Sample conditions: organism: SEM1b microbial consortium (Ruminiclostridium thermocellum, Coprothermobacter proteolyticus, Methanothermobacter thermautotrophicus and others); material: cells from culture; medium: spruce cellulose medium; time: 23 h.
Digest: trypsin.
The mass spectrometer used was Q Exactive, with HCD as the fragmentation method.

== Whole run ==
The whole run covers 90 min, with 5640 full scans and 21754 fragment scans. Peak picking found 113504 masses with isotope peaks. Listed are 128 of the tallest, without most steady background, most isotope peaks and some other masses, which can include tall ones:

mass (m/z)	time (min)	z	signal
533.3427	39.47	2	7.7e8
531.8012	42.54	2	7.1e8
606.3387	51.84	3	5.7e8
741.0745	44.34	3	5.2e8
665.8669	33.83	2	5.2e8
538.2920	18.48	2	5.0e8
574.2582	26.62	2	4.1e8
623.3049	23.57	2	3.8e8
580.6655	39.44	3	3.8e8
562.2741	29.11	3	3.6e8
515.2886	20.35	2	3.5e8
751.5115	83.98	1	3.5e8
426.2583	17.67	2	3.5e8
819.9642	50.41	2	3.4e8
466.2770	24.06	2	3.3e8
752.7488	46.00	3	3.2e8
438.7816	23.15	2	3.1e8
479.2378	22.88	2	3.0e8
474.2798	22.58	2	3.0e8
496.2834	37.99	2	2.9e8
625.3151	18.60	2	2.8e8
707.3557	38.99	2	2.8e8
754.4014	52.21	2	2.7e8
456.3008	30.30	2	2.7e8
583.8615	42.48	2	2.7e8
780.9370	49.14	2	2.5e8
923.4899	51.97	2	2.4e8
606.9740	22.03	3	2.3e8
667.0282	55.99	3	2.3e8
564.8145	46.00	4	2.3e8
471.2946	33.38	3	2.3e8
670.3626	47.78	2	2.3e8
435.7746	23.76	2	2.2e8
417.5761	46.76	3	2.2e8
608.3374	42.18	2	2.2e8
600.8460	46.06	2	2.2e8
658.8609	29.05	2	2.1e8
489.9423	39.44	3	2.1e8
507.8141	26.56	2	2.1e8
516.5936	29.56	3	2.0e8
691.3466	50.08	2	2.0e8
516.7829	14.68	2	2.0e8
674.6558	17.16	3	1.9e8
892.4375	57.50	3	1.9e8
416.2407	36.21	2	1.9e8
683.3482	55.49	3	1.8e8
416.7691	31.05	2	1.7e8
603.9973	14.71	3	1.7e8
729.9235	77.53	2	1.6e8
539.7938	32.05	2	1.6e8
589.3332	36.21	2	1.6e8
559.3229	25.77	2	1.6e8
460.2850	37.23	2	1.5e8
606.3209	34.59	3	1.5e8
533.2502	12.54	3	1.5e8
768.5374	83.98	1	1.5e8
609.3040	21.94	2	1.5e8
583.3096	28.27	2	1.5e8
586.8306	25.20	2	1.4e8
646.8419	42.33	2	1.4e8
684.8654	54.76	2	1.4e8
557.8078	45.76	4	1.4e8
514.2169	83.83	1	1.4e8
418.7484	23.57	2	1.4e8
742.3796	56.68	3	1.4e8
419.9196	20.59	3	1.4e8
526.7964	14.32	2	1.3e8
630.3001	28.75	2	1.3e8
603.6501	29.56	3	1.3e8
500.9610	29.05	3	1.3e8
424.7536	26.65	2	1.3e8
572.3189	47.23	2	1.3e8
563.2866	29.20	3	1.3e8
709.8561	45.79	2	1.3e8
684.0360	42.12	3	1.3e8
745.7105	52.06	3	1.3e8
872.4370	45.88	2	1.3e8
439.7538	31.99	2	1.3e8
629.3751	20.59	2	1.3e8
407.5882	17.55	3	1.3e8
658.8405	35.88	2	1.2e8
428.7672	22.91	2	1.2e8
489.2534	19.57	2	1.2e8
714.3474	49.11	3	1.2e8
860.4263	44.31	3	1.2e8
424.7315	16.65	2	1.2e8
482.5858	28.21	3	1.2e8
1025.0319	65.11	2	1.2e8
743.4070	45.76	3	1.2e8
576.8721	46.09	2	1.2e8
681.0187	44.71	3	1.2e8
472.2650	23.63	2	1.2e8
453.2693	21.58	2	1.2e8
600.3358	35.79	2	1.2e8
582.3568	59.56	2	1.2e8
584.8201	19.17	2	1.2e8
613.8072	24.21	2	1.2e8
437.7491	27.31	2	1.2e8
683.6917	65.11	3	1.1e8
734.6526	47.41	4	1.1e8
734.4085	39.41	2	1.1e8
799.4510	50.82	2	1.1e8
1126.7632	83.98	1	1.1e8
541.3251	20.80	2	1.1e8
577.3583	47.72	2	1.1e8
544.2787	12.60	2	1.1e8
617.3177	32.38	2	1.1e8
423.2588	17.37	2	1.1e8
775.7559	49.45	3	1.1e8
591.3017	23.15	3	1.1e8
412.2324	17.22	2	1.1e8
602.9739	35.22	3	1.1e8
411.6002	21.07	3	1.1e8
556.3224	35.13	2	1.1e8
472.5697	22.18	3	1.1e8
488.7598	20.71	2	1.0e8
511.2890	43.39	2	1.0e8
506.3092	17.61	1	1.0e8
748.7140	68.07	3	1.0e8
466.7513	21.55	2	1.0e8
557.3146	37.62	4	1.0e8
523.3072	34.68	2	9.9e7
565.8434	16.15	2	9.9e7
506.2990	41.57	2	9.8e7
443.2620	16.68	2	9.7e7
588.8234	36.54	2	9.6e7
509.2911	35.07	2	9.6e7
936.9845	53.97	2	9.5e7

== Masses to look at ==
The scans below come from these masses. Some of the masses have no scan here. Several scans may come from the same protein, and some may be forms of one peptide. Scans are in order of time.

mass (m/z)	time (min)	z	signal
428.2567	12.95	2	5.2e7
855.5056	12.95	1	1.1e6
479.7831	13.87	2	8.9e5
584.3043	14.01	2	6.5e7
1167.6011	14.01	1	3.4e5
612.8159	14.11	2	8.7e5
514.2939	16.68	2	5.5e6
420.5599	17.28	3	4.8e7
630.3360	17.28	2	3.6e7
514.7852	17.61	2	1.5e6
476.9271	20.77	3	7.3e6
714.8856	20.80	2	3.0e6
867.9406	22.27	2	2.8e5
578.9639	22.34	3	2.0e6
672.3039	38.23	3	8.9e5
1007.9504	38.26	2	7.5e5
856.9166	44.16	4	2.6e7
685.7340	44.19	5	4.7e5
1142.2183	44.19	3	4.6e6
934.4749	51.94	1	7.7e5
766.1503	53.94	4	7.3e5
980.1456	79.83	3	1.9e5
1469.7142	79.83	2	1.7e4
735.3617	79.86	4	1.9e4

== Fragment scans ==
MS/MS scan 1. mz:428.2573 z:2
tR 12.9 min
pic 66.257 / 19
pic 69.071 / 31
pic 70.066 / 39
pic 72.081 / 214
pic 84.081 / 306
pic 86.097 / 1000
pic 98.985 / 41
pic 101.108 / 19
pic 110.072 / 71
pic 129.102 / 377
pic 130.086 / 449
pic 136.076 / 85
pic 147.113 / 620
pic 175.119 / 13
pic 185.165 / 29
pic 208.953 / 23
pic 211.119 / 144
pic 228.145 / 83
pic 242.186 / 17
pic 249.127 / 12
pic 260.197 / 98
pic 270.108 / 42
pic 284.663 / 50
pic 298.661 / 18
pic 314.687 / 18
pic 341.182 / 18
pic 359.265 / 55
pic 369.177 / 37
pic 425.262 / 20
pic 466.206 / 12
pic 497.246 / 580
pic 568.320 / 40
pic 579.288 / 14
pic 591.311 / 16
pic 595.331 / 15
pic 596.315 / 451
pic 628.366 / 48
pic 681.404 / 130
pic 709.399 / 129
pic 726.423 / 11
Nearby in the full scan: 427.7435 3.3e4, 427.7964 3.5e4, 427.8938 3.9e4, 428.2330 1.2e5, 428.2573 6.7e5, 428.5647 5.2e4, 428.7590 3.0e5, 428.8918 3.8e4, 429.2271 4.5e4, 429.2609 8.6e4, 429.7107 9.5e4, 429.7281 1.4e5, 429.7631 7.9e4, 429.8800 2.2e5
Proposed sequence: ARPGDVIK - 0.98
Annotation:
70.066: Imm-P
72.081: Imm-V
84.081: Imm-K-NH3
86.097: Imm-L/I
101.108: Imm-K
129.102: y1-H2O
130.086: y1-NH3
147.113: y1
211.119: b2-NH3
228.145: b2
242.186: y2-H2O
249.127: b5++
260.197: y2
270.108: int(PGD)
298.661: b6++
314.687: y6++
359.265: y3
369.177: int(PGDV)
497.246: b5
568.320: a6
579.288: b6-NH3
596.315: b6
628.366: y6
681.404: a7
709.399: b7

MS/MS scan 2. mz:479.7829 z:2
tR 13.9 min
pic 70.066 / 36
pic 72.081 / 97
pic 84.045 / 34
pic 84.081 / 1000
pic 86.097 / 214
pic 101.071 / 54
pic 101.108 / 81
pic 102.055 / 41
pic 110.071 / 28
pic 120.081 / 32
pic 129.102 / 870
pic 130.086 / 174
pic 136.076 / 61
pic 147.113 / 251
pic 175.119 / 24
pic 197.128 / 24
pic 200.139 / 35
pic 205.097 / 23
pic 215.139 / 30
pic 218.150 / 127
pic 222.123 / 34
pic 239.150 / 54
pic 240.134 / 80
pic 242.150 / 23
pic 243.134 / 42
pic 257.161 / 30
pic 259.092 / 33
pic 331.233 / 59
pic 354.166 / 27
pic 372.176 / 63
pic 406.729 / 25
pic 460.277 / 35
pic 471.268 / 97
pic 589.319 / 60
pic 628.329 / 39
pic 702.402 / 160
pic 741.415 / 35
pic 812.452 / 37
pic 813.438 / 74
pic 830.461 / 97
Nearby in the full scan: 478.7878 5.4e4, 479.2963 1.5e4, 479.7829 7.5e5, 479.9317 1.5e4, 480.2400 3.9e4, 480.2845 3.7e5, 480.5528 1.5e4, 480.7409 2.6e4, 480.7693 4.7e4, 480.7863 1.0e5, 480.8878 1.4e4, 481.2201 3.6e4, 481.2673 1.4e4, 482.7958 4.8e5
Proposed sequence: QKEIEIAK - 0.85; another sequence or form - 0.15
Annotation:
84.045: Imm-E-H2O
84.081: Imm-K-NH3
86.097: Imm-L/I
101.071: a1
101.108: Imm-K
102.055: Imm-E
129.102: y1-H2O
130.086: y1-NH3
147.113: y1
200.139: y2-H2O
218.150: y2
239.150: b2-H2O
240.134: b2-NH3
257.161: b2
331.233: y3
354.166: int(EIE-H2O)
372.176: int(EIE)
406.729: b7++
460.277: y4
471.268: p-NH3++
628.329: b5
702.402: y6
741.415: b6
812.452: b7

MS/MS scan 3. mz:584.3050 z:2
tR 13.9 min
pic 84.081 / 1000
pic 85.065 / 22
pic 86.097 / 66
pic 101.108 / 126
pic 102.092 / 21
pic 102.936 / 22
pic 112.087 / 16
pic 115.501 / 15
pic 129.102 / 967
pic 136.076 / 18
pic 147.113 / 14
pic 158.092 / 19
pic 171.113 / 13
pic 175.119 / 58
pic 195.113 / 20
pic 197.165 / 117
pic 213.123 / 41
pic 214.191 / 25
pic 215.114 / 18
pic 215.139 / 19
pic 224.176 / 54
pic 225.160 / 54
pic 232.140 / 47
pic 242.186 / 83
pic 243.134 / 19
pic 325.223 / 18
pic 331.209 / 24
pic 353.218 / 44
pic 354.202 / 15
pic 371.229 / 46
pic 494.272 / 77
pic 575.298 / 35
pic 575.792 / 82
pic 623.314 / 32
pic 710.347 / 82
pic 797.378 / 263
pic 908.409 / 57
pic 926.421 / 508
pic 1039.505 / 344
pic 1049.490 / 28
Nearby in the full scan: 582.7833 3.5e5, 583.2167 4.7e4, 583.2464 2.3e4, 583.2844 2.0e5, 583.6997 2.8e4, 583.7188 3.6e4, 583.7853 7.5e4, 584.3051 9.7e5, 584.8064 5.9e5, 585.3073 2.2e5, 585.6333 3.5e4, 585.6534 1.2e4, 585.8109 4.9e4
Proposed sequence: KLESSEYVGR - 0.99
Annotation:
84.081: Imm-K-NH3
86.097: Imm-L/I
101.108: a1
112.087: Imm-R-NH3
136.076: Imm-Y
158.092: y1-NH3
175.119: y1
214.191: a2
215.114: y2-NH3
215.139: int(LE-CO)
224.176: b2-H2O
225.160: b2-NH3
232.140: y2
242.186: b2
243.134: int(LE)
331.209: y3
353.218: b3-H2O
354.202: b3-NH3
371.229: b3
494.272: y4
575.298: p-H2O++
575.792: p-NH3++
623.314: y5
710.347: y6
797.378: y7
908.409: y8-H2O
926.421: y8
1039.505: y9

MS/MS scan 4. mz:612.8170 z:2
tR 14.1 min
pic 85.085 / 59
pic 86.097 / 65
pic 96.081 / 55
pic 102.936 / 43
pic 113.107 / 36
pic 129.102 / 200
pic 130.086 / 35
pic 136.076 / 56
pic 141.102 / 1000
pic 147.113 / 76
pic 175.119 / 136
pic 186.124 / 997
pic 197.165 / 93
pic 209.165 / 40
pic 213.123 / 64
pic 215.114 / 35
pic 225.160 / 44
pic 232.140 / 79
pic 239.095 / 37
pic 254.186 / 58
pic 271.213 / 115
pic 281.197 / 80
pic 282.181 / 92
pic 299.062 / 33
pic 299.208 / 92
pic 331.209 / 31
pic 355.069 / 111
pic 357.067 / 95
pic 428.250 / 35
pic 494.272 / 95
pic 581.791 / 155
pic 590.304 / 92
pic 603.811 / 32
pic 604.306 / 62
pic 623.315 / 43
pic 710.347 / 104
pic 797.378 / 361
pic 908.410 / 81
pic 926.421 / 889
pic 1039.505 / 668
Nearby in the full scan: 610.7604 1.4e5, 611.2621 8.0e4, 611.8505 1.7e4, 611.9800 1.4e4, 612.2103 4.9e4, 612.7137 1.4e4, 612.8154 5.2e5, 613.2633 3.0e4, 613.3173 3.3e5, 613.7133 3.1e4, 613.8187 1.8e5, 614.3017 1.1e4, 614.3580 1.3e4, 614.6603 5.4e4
Relative to scan 3, the neutral mass is about 57.02 Da heavier. The peaks in common include scan 3's y2, y3, y4, y5, y6, y7, y8 and y9. Moved by the same mass: that scan's b2 to 299.208, b3 to 428.250.
Proposed sequence: [+57.0215]-KLESSEYVGR - 0.60; K[+57.0215]LESSEYVGR - 0.30
These differ only in where the modification sits.
Annotation for the leading candidate:
86.097: Imm-L/I
136.076: Imm-Y
175.119: y1
186.124: b1
215.114: y2-NH3
232.140: y2
271.213: a2
281.197: b2-H2O
282.181: b2-NH3
299.208: b2
331.209: y3
428.250: b3
494.272: y4
603.811: p-H2O++
604.306: p-NH3++
623.315: y5
710.347: y6
797.378: y7
908.410: y8-H2O
926.421: y8
1039.505: y9

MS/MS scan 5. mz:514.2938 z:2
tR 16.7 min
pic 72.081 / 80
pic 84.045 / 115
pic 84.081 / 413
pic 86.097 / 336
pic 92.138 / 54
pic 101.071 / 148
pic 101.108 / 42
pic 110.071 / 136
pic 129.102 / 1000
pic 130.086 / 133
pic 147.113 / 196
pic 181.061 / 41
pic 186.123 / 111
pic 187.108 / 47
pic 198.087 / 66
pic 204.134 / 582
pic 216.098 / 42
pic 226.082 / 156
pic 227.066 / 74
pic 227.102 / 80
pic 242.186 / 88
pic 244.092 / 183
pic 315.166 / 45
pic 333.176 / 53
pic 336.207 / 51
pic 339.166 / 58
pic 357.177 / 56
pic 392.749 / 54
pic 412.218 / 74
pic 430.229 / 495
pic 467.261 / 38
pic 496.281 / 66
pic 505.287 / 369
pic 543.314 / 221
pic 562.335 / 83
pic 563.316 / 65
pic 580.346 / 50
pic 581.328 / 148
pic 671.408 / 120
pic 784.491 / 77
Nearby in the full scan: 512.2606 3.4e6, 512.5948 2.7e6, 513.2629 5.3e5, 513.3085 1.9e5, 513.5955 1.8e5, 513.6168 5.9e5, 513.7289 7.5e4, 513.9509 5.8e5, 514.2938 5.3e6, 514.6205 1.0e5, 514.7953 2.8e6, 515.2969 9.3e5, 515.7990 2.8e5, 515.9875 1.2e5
Proposed sequence: QDIKLPEGK - 0.99
Annotation:
84.045: Imm-E-H2O
84.081: Imm-K-NH3
86.097: Imm-L/I
101.071: a1
101.108: Imm-K
129.102: y1-H2O
130.086: y1-NH3
147.113: y1
186.123: y2-H2O
187.108: y2-NH3
204.134: y2
216.098: a2
226.082: b2-H2O
227.066: b2-NH3
227.102: int(PE)
242.186: int(IK)
244.092: b2
315.166: y3-H2O
333.176: y3
336.207: y6++
339.166: b3-H2O
357.177: b3
392.749: y7++
412.218: y4-H2O
430.229: y4
467.261: b4-H2O
505.287: p-H2O++
543.314: y5
580.346: b5-H2O
581.328: b5-NH3
671.408: y6
784.491: y7

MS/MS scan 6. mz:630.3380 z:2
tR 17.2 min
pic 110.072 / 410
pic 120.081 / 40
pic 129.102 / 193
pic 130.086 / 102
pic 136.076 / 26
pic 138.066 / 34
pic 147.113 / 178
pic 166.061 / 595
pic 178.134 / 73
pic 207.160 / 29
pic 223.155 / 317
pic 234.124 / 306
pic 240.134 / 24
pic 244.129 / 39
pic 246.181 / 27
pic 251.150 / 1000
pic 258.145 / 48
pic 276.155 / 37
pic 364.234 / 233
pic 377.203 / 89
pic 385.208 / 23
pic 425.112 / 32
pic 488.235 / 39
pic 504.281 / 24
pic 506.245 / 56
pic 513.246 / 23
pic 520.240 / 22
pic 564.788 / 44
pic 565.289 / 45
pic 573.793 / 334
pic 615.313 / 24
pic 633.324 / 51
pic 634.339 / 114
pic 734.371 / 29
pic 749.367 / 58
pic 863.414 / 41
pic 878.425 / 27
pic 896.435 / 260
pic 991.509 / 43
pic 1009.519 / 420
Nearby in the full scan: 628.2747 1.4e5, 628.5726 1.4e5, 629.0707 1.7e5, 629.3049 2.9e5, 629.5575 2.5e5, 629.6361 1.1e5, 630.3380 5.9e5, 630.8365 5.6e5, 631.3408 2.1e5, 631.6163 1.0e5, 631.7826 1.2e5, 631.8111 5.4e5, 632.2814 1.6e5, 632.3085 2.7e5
Proposed sequence: IHLFDKETEK - 0.99
Annotation:
110.072: Imm-H
120.081: Imm-F
129.102: y1-H2O
130.086: y1-NH3
147.113: y1
223.155: a2
244.129: int(DK)
251.150: b2
258.145: y2-H2O
276.155: y2
364.234: b3
377.203: y3
488.235: y4-H2O
504.281: int(LFDK)
506.245: y4
513.246: int(HLFD)
520.240: int(FDKE)
564.788: y9-H2O++
565.289: y9-H2O++ 13C
573.793: y9++
634.339: y5
749.367: y6
878.425: y7-H2O
896.435: y7
991.509: y8-H2O
1009.519: y8

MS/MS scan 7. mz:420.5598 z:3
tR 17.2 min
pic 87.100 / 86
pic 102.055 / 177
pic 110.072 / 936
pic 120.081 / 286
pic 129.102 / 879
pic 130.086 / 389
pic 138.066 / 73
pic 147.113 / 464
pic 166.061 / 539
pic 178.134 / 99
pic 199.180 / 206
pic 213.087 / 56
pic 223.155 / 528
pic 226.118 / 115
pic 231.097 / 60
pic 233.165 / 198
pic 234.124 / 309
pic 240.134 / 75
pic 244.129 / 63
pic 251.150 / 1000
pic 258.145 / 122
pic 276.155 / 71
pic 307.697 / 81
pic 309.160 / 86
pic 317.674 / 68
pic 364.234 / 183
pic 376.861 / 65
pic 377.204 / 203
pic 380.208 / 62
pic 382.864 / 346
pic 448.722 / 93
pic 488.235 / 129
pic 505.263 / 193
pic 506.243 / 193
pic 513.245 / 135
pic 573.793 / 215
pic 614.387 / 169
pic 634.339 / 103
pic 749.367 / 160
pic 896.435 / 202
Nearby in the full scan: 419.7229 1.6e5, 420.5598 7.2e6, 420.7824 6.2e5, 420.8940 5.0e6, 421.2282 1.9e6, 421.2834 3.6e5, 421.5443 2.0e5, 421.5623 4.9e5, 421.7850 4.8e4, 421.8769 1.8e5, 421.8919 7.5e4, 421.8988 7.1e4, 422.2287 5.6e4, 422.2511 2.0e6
The same neutral mass as scan 6, at another charge and at about the same time. Recurring here: that scan's y1, y2, y3, y4, y5, y6, y7 and y9++.
Proposed sequence: IHLFDKETEK - 0.99
Annotation:
102.055: Imm-E
110.072: Imm-H
120.081: Imm-F
129.102: y1-H2O
130.086: y1-NH3
147.113: y1
213.087: int(ET-H2O)
223.155: a2
231.097: int(ET)
244.129: int(DK)
251.150: b2
258.145: y2-H2O
276.155: y2
309.160: y5-NH3++
317.674: y5++
364.234: b3
377.204: y3
382.864: y9+++
448.722: y7++
488.235: y4-H2O
505.263: y8++
506.243: y4
513.245: int(HLFD)
573.793: y9++
634.339: y5
749.367: y6
896.435: y7

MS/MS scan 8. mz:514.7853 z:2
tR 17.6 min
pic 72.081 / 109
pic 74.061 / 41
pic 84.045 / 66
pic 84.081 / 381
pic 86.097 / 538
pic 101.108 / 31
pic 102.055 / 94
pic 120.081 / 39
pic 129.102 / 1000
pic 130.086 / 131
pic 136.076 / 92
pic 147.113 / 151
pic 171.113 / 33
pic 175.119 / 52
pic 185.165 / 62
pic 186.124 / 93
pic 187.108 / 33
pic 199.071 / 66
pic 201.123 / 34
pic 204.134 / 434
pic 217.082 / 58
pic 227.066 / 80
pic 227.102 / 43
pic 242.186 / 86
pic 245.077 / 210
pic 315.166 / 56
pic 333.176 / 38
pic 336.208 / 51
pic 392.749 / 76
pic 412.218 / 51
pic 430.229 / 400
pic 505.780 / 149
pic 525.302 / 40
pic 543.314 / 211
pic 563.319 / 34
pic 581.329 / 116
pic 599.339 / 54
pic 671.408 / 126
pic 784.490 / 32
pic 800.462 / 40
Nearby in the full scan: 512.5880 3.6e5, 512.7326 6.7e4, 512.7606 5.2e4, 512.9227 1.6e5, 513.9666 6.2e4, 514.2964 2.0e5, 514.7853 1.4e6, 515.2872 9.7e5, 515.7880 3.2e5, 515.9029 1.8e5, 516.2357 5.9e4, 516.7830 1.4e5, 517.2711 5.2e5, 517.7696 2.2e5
Against scan 5, this peptide measures about 0.98 Da heavier. Shared peaks include that scan's y2, y3, y4, y5, y6, y6++, y7 and y7++. Moved by the same mass: scan 5's b2 to 245.077.
Proposed sequence: Q[+0.9840]DIKLPEGK - 0.99
Annotation:
84.045: Imm-E-H2O
84.081: Imm-K-NH3
86.097: Imm-L/I
101.108: Imm-K
102.055: a1
129.102: y1-H2O
130.086: y1-NH3
147.113: y1
186.124: y2-H2O
187.108: y2-NH3
204.134: y2
217.082: a2
227.066: b2-H2O
227.102: int(PE)
242.186: int(IK)
245.077: b2
315.166: y3-H2O
333.176: y3
336.208: y6++
392.749: y7++
412.218: y4-H2O
430.229: y4
505.780: p-H2O++
525.302: y5-H2O
543.314: y5
581.329: b5-H2O
599.339: b5
671.408: y6
784.490: y7

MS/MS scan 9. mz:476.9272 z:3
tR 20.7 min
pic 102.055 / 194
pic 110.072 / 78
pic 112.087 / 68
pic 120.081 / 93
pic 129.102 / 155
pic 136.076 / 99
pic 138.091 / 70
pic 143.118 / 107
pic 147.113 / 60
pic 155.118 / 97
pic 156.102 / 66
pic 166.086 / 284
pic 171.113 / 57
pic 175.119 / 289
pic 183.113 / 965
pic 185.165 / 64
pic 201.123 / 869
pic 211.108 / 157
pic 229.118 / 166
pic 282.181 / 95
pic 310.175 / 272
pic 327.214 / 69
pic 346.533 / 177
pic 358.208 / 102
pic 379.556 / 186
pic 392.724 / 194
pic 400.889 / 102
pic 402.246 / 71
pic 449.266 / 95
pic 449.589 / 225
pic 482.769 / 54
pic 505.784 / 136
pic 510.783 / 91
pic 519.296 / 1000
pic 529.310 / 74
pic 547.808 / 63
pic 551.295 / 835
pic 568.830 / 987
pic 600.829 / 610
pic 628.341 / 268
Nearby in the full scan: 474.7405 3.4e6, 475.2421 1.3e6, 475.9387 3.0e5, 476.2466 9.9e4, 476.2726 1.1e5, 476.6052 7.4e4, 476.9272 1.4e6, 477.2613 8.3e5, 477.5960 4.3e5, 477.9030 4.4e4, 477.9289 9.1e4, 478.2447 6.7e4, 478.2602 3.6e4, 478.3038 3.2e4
Proposed sequence: EVVM[+15.9949]GIRPENIR - 0.99
Annotation:
102.055: a1
112.087: Imm-R-NH3
143.118: int(GI-CO)
171.113: int(GI)
175.119: y1
201.123: a2
211.108: b2-H2O
229.118: b2
310.175: b3-H2O
327.214: int(GIR)
392.724: y6++
400.889: y10+++
402.246: y3
449.266: y7++
519.296: y9-CH4SO++
551.295: y9++
568.830: y10-CH4SO++
600.829: y10++
628.341: y5

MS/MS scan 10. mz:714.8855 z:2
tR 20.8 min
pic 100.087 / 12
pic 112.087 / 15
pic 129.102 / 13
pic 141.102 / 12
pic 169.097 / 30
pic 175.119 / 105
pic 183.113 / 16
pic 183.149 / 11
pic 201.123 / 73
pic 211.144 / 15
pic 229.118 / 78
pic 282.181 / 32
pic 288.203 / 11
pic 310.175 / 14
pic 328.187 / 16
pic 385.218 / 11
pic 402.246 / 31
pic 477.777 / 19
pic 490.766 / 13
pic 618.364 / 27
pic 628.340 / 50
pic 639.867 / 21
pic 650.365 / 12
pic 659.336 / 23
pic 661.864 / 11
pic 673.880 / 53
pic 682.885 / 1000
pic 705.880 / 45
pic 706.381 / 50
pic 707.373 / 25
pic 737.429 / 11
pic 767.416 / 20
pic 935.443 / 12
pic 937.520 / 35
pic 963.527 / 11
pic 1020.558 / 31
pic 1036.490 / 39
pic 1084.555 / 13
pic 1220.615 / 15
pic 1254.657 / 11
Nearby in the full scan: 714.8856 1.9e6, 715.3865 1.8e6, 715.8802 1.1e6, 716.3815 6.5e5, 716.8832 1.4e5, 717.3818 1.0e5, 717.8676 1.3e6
The same neutral mass as scan 9, at another charge and at about the same time. Recurring here: scan 9's b2, y1, y3 and y5.
Proposed sequence: EVVM[+15.9949]GIRPENIR - 0.99
Annotation:
112.087: Imm-R-NH3
175.119: y1
201.123: a2
229.118: b2
288.203: y2
310.175: b3-H2O
328.187: b3
385.218: y3-NH3
402.246: y3
477.777: y8++
618.364: y11-CH4SO++
628.340: y5
650.365: y11++
682.885: p-CH4SO++
705.880: p-H2O++
706.381: p-H2O++ 13C
737.429: b7-CH4SO
767.416: y6-NH3
937.520: y8-NH3
963.527: b9-CH4SO
1084.555: y9-NH3
1254.657: b11

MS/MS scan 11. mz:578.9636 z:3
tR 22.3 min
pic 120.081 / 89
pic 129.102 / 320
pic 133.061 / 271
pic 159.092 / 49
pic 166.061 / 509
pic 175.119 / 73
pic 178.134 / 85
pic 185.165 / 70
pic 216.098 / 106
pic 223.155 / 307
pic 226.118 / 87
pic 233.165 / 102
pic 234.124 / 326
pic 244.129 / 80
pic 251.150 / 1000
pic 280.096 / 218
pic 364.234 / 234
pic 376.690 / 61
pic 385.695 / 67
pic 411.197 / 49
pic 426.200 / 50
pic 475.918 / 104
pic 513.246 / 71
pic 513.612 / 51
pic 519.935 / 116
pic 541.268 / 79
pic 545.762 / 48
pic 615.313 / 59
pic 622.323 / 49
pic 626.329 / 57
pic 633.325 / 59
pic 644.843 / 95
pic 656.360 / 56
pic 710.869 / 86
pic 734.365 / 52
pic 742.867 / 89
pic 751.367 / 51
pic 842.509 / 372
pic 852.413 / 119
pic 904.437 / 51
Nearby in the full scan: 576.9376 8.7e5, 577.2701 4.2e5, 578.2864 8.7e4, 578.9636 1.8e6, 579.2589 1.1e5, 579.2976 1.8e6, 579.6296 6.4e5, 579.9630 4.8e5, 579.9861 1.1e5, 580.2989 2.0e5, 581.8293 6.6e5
Compared with scan 6, this peptide measures about 475.21 Da heavier. The peaks in common include that scan's b2 and b3. Shifted by that mass: that scan's y1 to 622.323 (y5 here), y2 to 751.367 (y6 here), y3 to 852.413 (y7 here).
Proposed sequence: IHLFDKETEKTIM[+15.9949]N - 0.99
Annotation:
120.081: Imm-F
133.061: y1
216.098: y2-CH4SO
223.155: a2
244.129: int(DK)
251.150: b2
280.096: y2
364.234: b3
513.246: int(HLFD)
541.268: y13+++
622.323: y5
626.329: b5
710.869: y12-CH4SO++
742.867: y12++
751.367: y6
852.413: y7

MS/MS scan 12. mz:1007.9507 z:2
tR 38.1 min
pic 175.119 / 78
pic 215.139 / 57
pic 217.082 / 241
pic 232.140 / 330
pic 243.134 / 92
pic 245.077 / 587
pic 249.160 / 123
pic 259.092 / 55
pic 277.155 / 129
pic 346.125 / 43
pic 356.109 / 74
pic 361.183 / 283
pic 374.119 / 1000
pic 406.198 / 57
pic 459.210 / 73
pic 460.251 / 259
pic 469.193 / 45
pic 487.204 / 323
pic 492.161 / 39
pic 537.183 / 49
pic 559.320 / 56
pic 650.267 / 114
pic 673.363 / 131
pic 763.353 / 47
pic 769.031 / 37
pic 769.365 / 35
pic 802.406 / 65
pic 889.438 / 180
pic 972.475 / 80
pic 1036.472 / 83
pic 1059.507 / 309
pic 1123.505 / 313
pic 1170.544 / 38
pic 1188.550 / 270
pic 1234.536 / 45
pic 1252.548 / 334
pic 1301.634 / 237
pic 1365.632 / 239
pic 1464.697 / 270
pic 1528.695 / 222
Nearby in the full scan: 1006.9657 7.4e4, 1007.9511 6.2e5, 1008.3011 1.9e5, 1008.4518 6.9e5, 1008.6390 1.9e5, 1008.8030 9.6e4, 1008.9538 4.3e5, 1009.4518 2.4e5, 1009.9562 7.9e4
Proposed sequence: DEEIYLESM[+15.9949]SENVVEGR - 0.99
Annotation:
175.119: y1
215.139: int(EI-CO)
217.082: a2
232.140: y2
243.134: int(EI)
245.077: b2
249.160: int(IY-CO)
259.092: int(EE)
277.155: int(IY)
346.125: a3
356.109: b3-H2O
361.183: y3
374.119: b3
406.198: int(EIY)
459.210: a4
460.251: y4
469.193: b4-H2O
487.204: b4
559.320: y5
650.267: b5
673.363: y6
763.353: b6
802.406: y7
889.438: y8
972.475: y9-CH4SO
1036.472: y9
1059.507: y10-CH4SO
1123.505: y10
1188.550: y11-CH4SO
1234.536: y11-H2O
1252.548: y11
1301.634: y12-CH4SO
1365.632: y12
1464.697: y13-CH4SO
1528.695: y13

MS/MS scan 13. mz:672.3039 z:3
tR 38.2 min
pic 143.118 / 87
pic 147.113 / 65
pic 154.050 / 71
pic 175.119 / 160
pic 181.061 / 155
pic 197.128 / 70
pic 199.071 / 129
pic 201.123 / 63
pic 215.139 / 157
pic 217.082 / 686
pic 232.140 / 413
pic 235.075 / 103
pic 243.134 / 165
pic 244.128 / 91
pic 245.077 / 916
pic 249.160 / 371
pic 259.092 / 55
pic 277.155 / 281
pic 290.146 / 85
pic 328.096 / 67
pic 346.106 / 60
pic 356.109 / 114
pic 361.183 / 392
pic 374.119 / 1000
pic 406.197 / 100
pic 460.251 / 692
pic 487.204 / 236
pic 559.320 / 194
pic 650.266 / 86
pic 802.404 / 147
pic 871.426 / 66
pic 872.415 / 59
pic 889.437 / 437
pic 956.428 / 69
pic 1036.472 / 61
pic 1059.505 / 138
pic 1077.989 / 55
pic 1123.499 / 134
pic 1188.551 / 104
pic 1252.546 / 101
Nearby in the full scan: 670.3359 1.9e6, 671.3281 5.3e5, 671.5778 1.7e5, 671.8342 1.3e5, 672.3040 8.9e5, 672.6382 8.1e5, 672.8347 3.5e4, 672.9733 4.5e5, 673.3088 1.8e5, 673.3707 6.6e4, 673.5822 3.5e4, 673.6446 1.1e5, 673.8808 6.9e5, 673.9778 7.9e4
The same neutral mass as scan 12, in a different charge state and at about the same time. Recurring here: that scan's y3, y4, y5, y7, y8, y9, y10 and y11.
Proposed sequence: DEEIYLESM[+15.9949]SENVVEGR - 0.99
Annotation:
175.119: y1
215.139: int(EI-CO)
217.082: a2
232.140: y2
235.075: int(SM[+15.9949])
243.134: int(EI)
245.077: b2
249.160: int(IY-CO)
259.092: int(EE)
277.155: int(IY)
356.109: b3-H2O
361.183: y3
374.119: b3
406.197: int(EIY)
460.251: y4
487.204: b4
559.320: y5
650.266: b5
802.404: y7
871.426: y8-H2O
872.415: y8-NH3
889.437: y8
1036.472: y9
1059.505: y10-CH4SO
1123.499: y10
1188.551: y11-CH4SO
1252.546: y11

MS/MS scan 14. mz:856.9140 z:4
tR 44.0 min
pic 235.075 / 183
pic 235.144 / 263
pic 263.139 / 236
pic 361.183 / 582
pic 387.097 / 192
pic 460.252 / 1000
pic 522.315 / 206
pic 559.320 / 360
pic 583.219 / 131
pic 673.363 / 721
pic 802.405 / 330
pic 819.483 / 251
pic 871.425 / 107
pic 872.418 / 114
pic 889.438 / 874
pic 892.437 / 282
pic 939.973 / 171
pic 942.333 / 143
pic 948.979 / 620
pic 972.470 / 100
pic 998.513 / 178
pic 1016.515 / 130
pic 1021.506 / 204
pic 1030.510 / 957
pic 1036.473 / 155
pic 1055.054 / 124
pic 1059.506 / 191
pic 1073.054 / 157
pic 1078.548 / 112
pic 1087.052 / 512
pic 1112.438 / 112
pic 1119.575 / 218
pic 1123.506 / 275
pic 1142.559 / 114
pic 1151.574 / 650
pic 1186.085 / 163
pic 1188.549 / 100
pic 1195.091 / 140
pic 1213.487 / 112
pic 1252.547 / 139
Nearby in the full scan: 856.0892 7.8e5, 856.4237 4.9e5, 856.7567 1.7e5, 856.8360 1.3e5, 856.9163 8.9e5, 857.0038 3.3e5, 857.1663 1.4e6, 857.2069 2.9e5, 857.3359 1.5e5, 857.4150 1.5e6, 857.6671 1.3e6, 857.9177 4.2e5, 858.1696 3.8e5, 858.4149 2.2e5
Compared with scan 13, this peptide measures about 1409.74 Da heavier. Shared peaks include that scan's y3, y4, y5, y7, y8, y9, y10 and y11.
Proposed sequence: EVVM[+15.9949]GIRPENIRDEEIYLESM[+15.9949]SENVVEGR - 0.90
Annotation:
235.075: int(SM[+15.9949])
361.183: y3
460.252: y4
559.320: y5
673.363: y6
802.405: y7
871.425: y8-H2O
872.418: y8-NH3
889.438: y8
892.437: b15++
939.973: b16-H2O++
948.979: b16++
972.470: y9-CH4SO
1021.506: b17-H2O++
1030.510: b17++
1036.473: y9
1059.506: y10-CH4SO
1078.548: b18-NH3++
1087.052: b18++
1123.506: y10
1151.574: b19++
1186.085: b20-H2O++
1188.549: y11-CH4SO
1195.091: b20++
1252.547: y11

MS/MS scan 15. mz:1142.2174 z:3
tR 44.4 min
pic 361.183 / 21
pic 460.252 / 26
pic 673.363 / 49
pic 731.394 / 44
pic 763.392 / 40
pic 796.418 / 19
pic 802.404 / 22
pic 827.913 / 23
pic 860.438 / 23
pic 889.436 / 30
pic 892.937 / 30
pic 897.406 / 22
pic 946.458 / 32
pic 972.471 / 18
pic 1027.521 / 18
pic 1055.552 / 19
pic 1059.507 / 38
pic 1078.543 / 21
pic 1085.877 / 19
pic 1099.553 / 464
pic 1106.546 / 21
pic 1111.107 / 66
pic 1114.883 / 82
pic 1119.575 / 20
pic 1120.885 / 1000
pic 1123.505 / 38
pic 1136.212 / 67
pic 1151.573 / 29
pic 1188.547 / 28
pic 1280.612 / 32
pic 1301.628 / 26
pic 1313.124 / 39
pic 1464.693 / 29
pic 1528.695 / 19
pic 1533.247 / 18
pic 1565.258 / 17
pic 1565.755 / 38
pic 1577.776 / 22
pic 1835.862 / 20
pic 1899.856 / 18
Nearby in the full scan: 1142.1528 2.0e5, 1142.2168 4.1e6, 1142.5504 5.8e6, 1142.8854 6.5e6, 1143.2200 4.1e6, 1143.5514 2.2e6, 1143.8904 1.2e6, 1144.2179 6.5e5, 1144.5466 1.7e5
The same neutral mass as scan 14, at another charge and at about the same time. Shared peaks include that scan's b19++, y3, y4, y6, y7, y8 and y10.
Proposed sequence: EVVM[+15.9949]GIRPENIRDEEIYLESM[+15.9949]SENVVEGR - 0.90
Annotation:
361.183: y3
460.252: y4
673.363: y6
763.392: b13++
802.404: y7
827.913: b14++
889.436: y8
972.471: y9-CH4SO
1027.521: b9
1059.507: y10-CH4SO
1078.543: b18-NH3++
1120.885: p-CH4SO+++
1123.505: y10
1136.212: p-H2O+++
1151.573: b19++
1188.547: y11-CH4SO
1301.628: y12-CH4SO
1464.693: y13-CH4SO
1528.695: y13
1577.776: y14-CH4SO
1835.862: y16-CH4SO
1899.856: y16

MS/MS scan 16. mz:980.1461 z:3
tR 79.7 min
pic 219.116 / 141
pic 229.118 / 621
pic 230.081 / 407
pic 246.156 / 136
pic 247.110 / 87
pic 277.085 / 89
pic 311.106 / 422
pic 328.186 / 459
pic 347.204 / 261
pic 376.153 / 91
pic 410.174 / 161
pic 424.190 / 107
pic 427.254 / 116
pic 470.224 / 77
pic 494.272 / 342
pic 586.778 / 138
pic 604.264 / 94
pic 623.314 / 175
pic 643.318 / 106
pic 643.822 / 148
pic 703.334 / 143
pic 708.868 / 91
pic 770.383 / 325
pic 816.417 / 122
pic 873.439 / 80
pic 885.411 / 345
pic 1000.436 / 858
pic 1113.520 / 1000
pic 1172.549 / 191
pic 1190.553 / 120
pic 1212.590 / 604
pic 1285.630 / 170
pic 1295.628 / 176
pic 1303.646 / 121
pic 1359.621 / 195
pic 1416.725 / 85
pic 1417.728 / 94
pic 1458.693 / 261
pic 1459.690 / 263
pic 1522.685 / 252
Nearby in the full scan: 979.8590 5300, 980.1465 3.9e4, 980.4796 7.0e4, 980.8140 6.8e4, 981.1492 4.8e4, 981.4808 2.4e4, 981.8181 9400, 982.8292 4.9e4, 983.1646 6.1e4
Proposed sequence: VEVVEM[+15.9949]LGSETLIYM[+15.9949]VIDDFEFTAR - 0.99
Annotation:
219.116: int(M[+15.9949]V-CO)
229.118: b2
246.156: y2
247.110: int(M[+15.9949]V)
277.085: int(EM[+15.9949])
311.106: int(YM[+15.9949])
328.186: b3
347.204: y3
376.153: int(VEM[+15.9949])
410.174: int(YM[+15.9949]V)
424.190: int(IYM[+15.9949])
427.254: b4
494.272: y4
623.314: y5
703.334: b6
770.383: y6
816.417: b7
873.439: b8
885.411: y7
1000.436: y8
1113.520: y9
1172.549: b11-H2O
1190.553: b11
1212.590: y10
1285.630: b12-H2O
1295.628: y11-CH4SO
1303.646: b12
1359.621: y11
1416.725: b13
1417.728: b13 13C
1458.693: y12-CH4SO
1459.690: y12-CH4SO 13C
1522.685: y12

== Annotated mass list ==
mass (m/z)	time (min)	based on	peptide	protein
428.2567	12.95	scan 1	ARPGDVIK	ABC transporter related protein (A3DGK4)
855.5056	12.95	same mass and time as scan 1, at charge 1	ARPGDVIK	ABC transporter related protein (A3DGK4)
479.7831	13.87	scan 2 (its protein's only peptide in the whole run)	QKEIEIAK	rplI (rests on one peptide)
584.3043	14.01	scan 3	KLESSEYVGR	ABC transporter related protein (A3DGK4)
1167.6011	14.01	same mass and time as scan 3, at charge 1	KLESSEYVGR	ABC transporter related protein (A3DGK4)
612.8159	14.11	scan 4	[+57.0215]-KLESSEYVGR (site uncertain)	ABC transporter related protein (A3DGK4)
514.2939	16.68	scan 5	QDIKLPEGK	ABC transporter related protein (A3DGK4)
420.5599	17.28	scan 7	IHLFDKETEK	ABC transporter related protein (A3DGK4)
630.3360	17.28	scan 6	IHLFDKETEK	ABC transporter related protein (A3DGK4)
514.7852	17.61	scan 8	Q[+0.9840]DIKLPEGK	ABC transporter related protein (A3DGK4)
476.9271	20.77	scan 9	EVVM[+15.9949]GIRPENIR	ABC transporter related protein (A3DGK4)
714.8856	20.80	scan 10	EVVM[+15.9949]GIRPENIR	ABC transporter related protein (A3DGK4)
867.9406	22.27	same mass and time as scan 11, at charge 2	IHLFDKETEKTIM[+15.9949]N	ABC transporter related protein (A3DGK4)
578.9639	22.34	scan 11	IHLFDKETEKTIM[+15.9949]N	ABC transporter related protein (A3DGK4)
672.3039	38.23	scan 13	DEEIYLESM[+15.9949]SENVVEGR	ABC transporter related protein (A3DGK4)
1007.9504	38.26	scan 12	DEEIYLESM[+15.9949]SENVVEGR	ABC transporter related protein (A3DGK4)
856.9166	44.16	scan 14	EVVM[+15.9949]GIRPENIRDEEIYLESM[+15.9949]SENVVEGR	ABC transporter related protein (A3DGK4)
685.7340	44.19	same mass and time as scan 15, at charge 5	EVVM[+15.9949]GIRPENIRDEEIYLESM[+15.9949]SENVVEGR	ABC transporter related protein (A3DGK4)
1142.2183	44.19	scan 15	EVVM[+15.9949]GIRPENIRDEEIYLESM[+15.9949]SENVVEGR	ABC transporter related protein (A3DGK4)
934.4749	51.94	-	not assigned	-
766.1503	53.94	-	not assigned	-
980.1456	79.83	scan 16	VEVVEM[+15.9949]LGSETLIYM[+15.9949]VIDDFEFTAR	ABC transporter related protein (A3DGK4)
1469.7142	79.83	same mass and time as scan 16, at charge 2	VEVVEM[+15.9949]LGSETLIYM[+15.9949]VIDDFEFTAR	ABC transporter related protein (A3DGK4)
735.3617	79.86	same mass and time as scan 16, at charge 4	VEVVEM[+15.9949]LGSETLIYM[+15.9949]VIDDFEFTAR	ABC transporter related protein (A3DGK4)

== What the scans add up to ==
- Scans 1, 3, 4, 5, 6, 7, 8, 9, 10, 11, 12, 13, 14, 15 and 16: 9 peptides of ABC transporter related protein (Cthe_1862, A3DGK4, Acetivibrio thermocellus). These scans cover residues 261-269, 272-335, 342-349 and 357-370 of its 370 residues.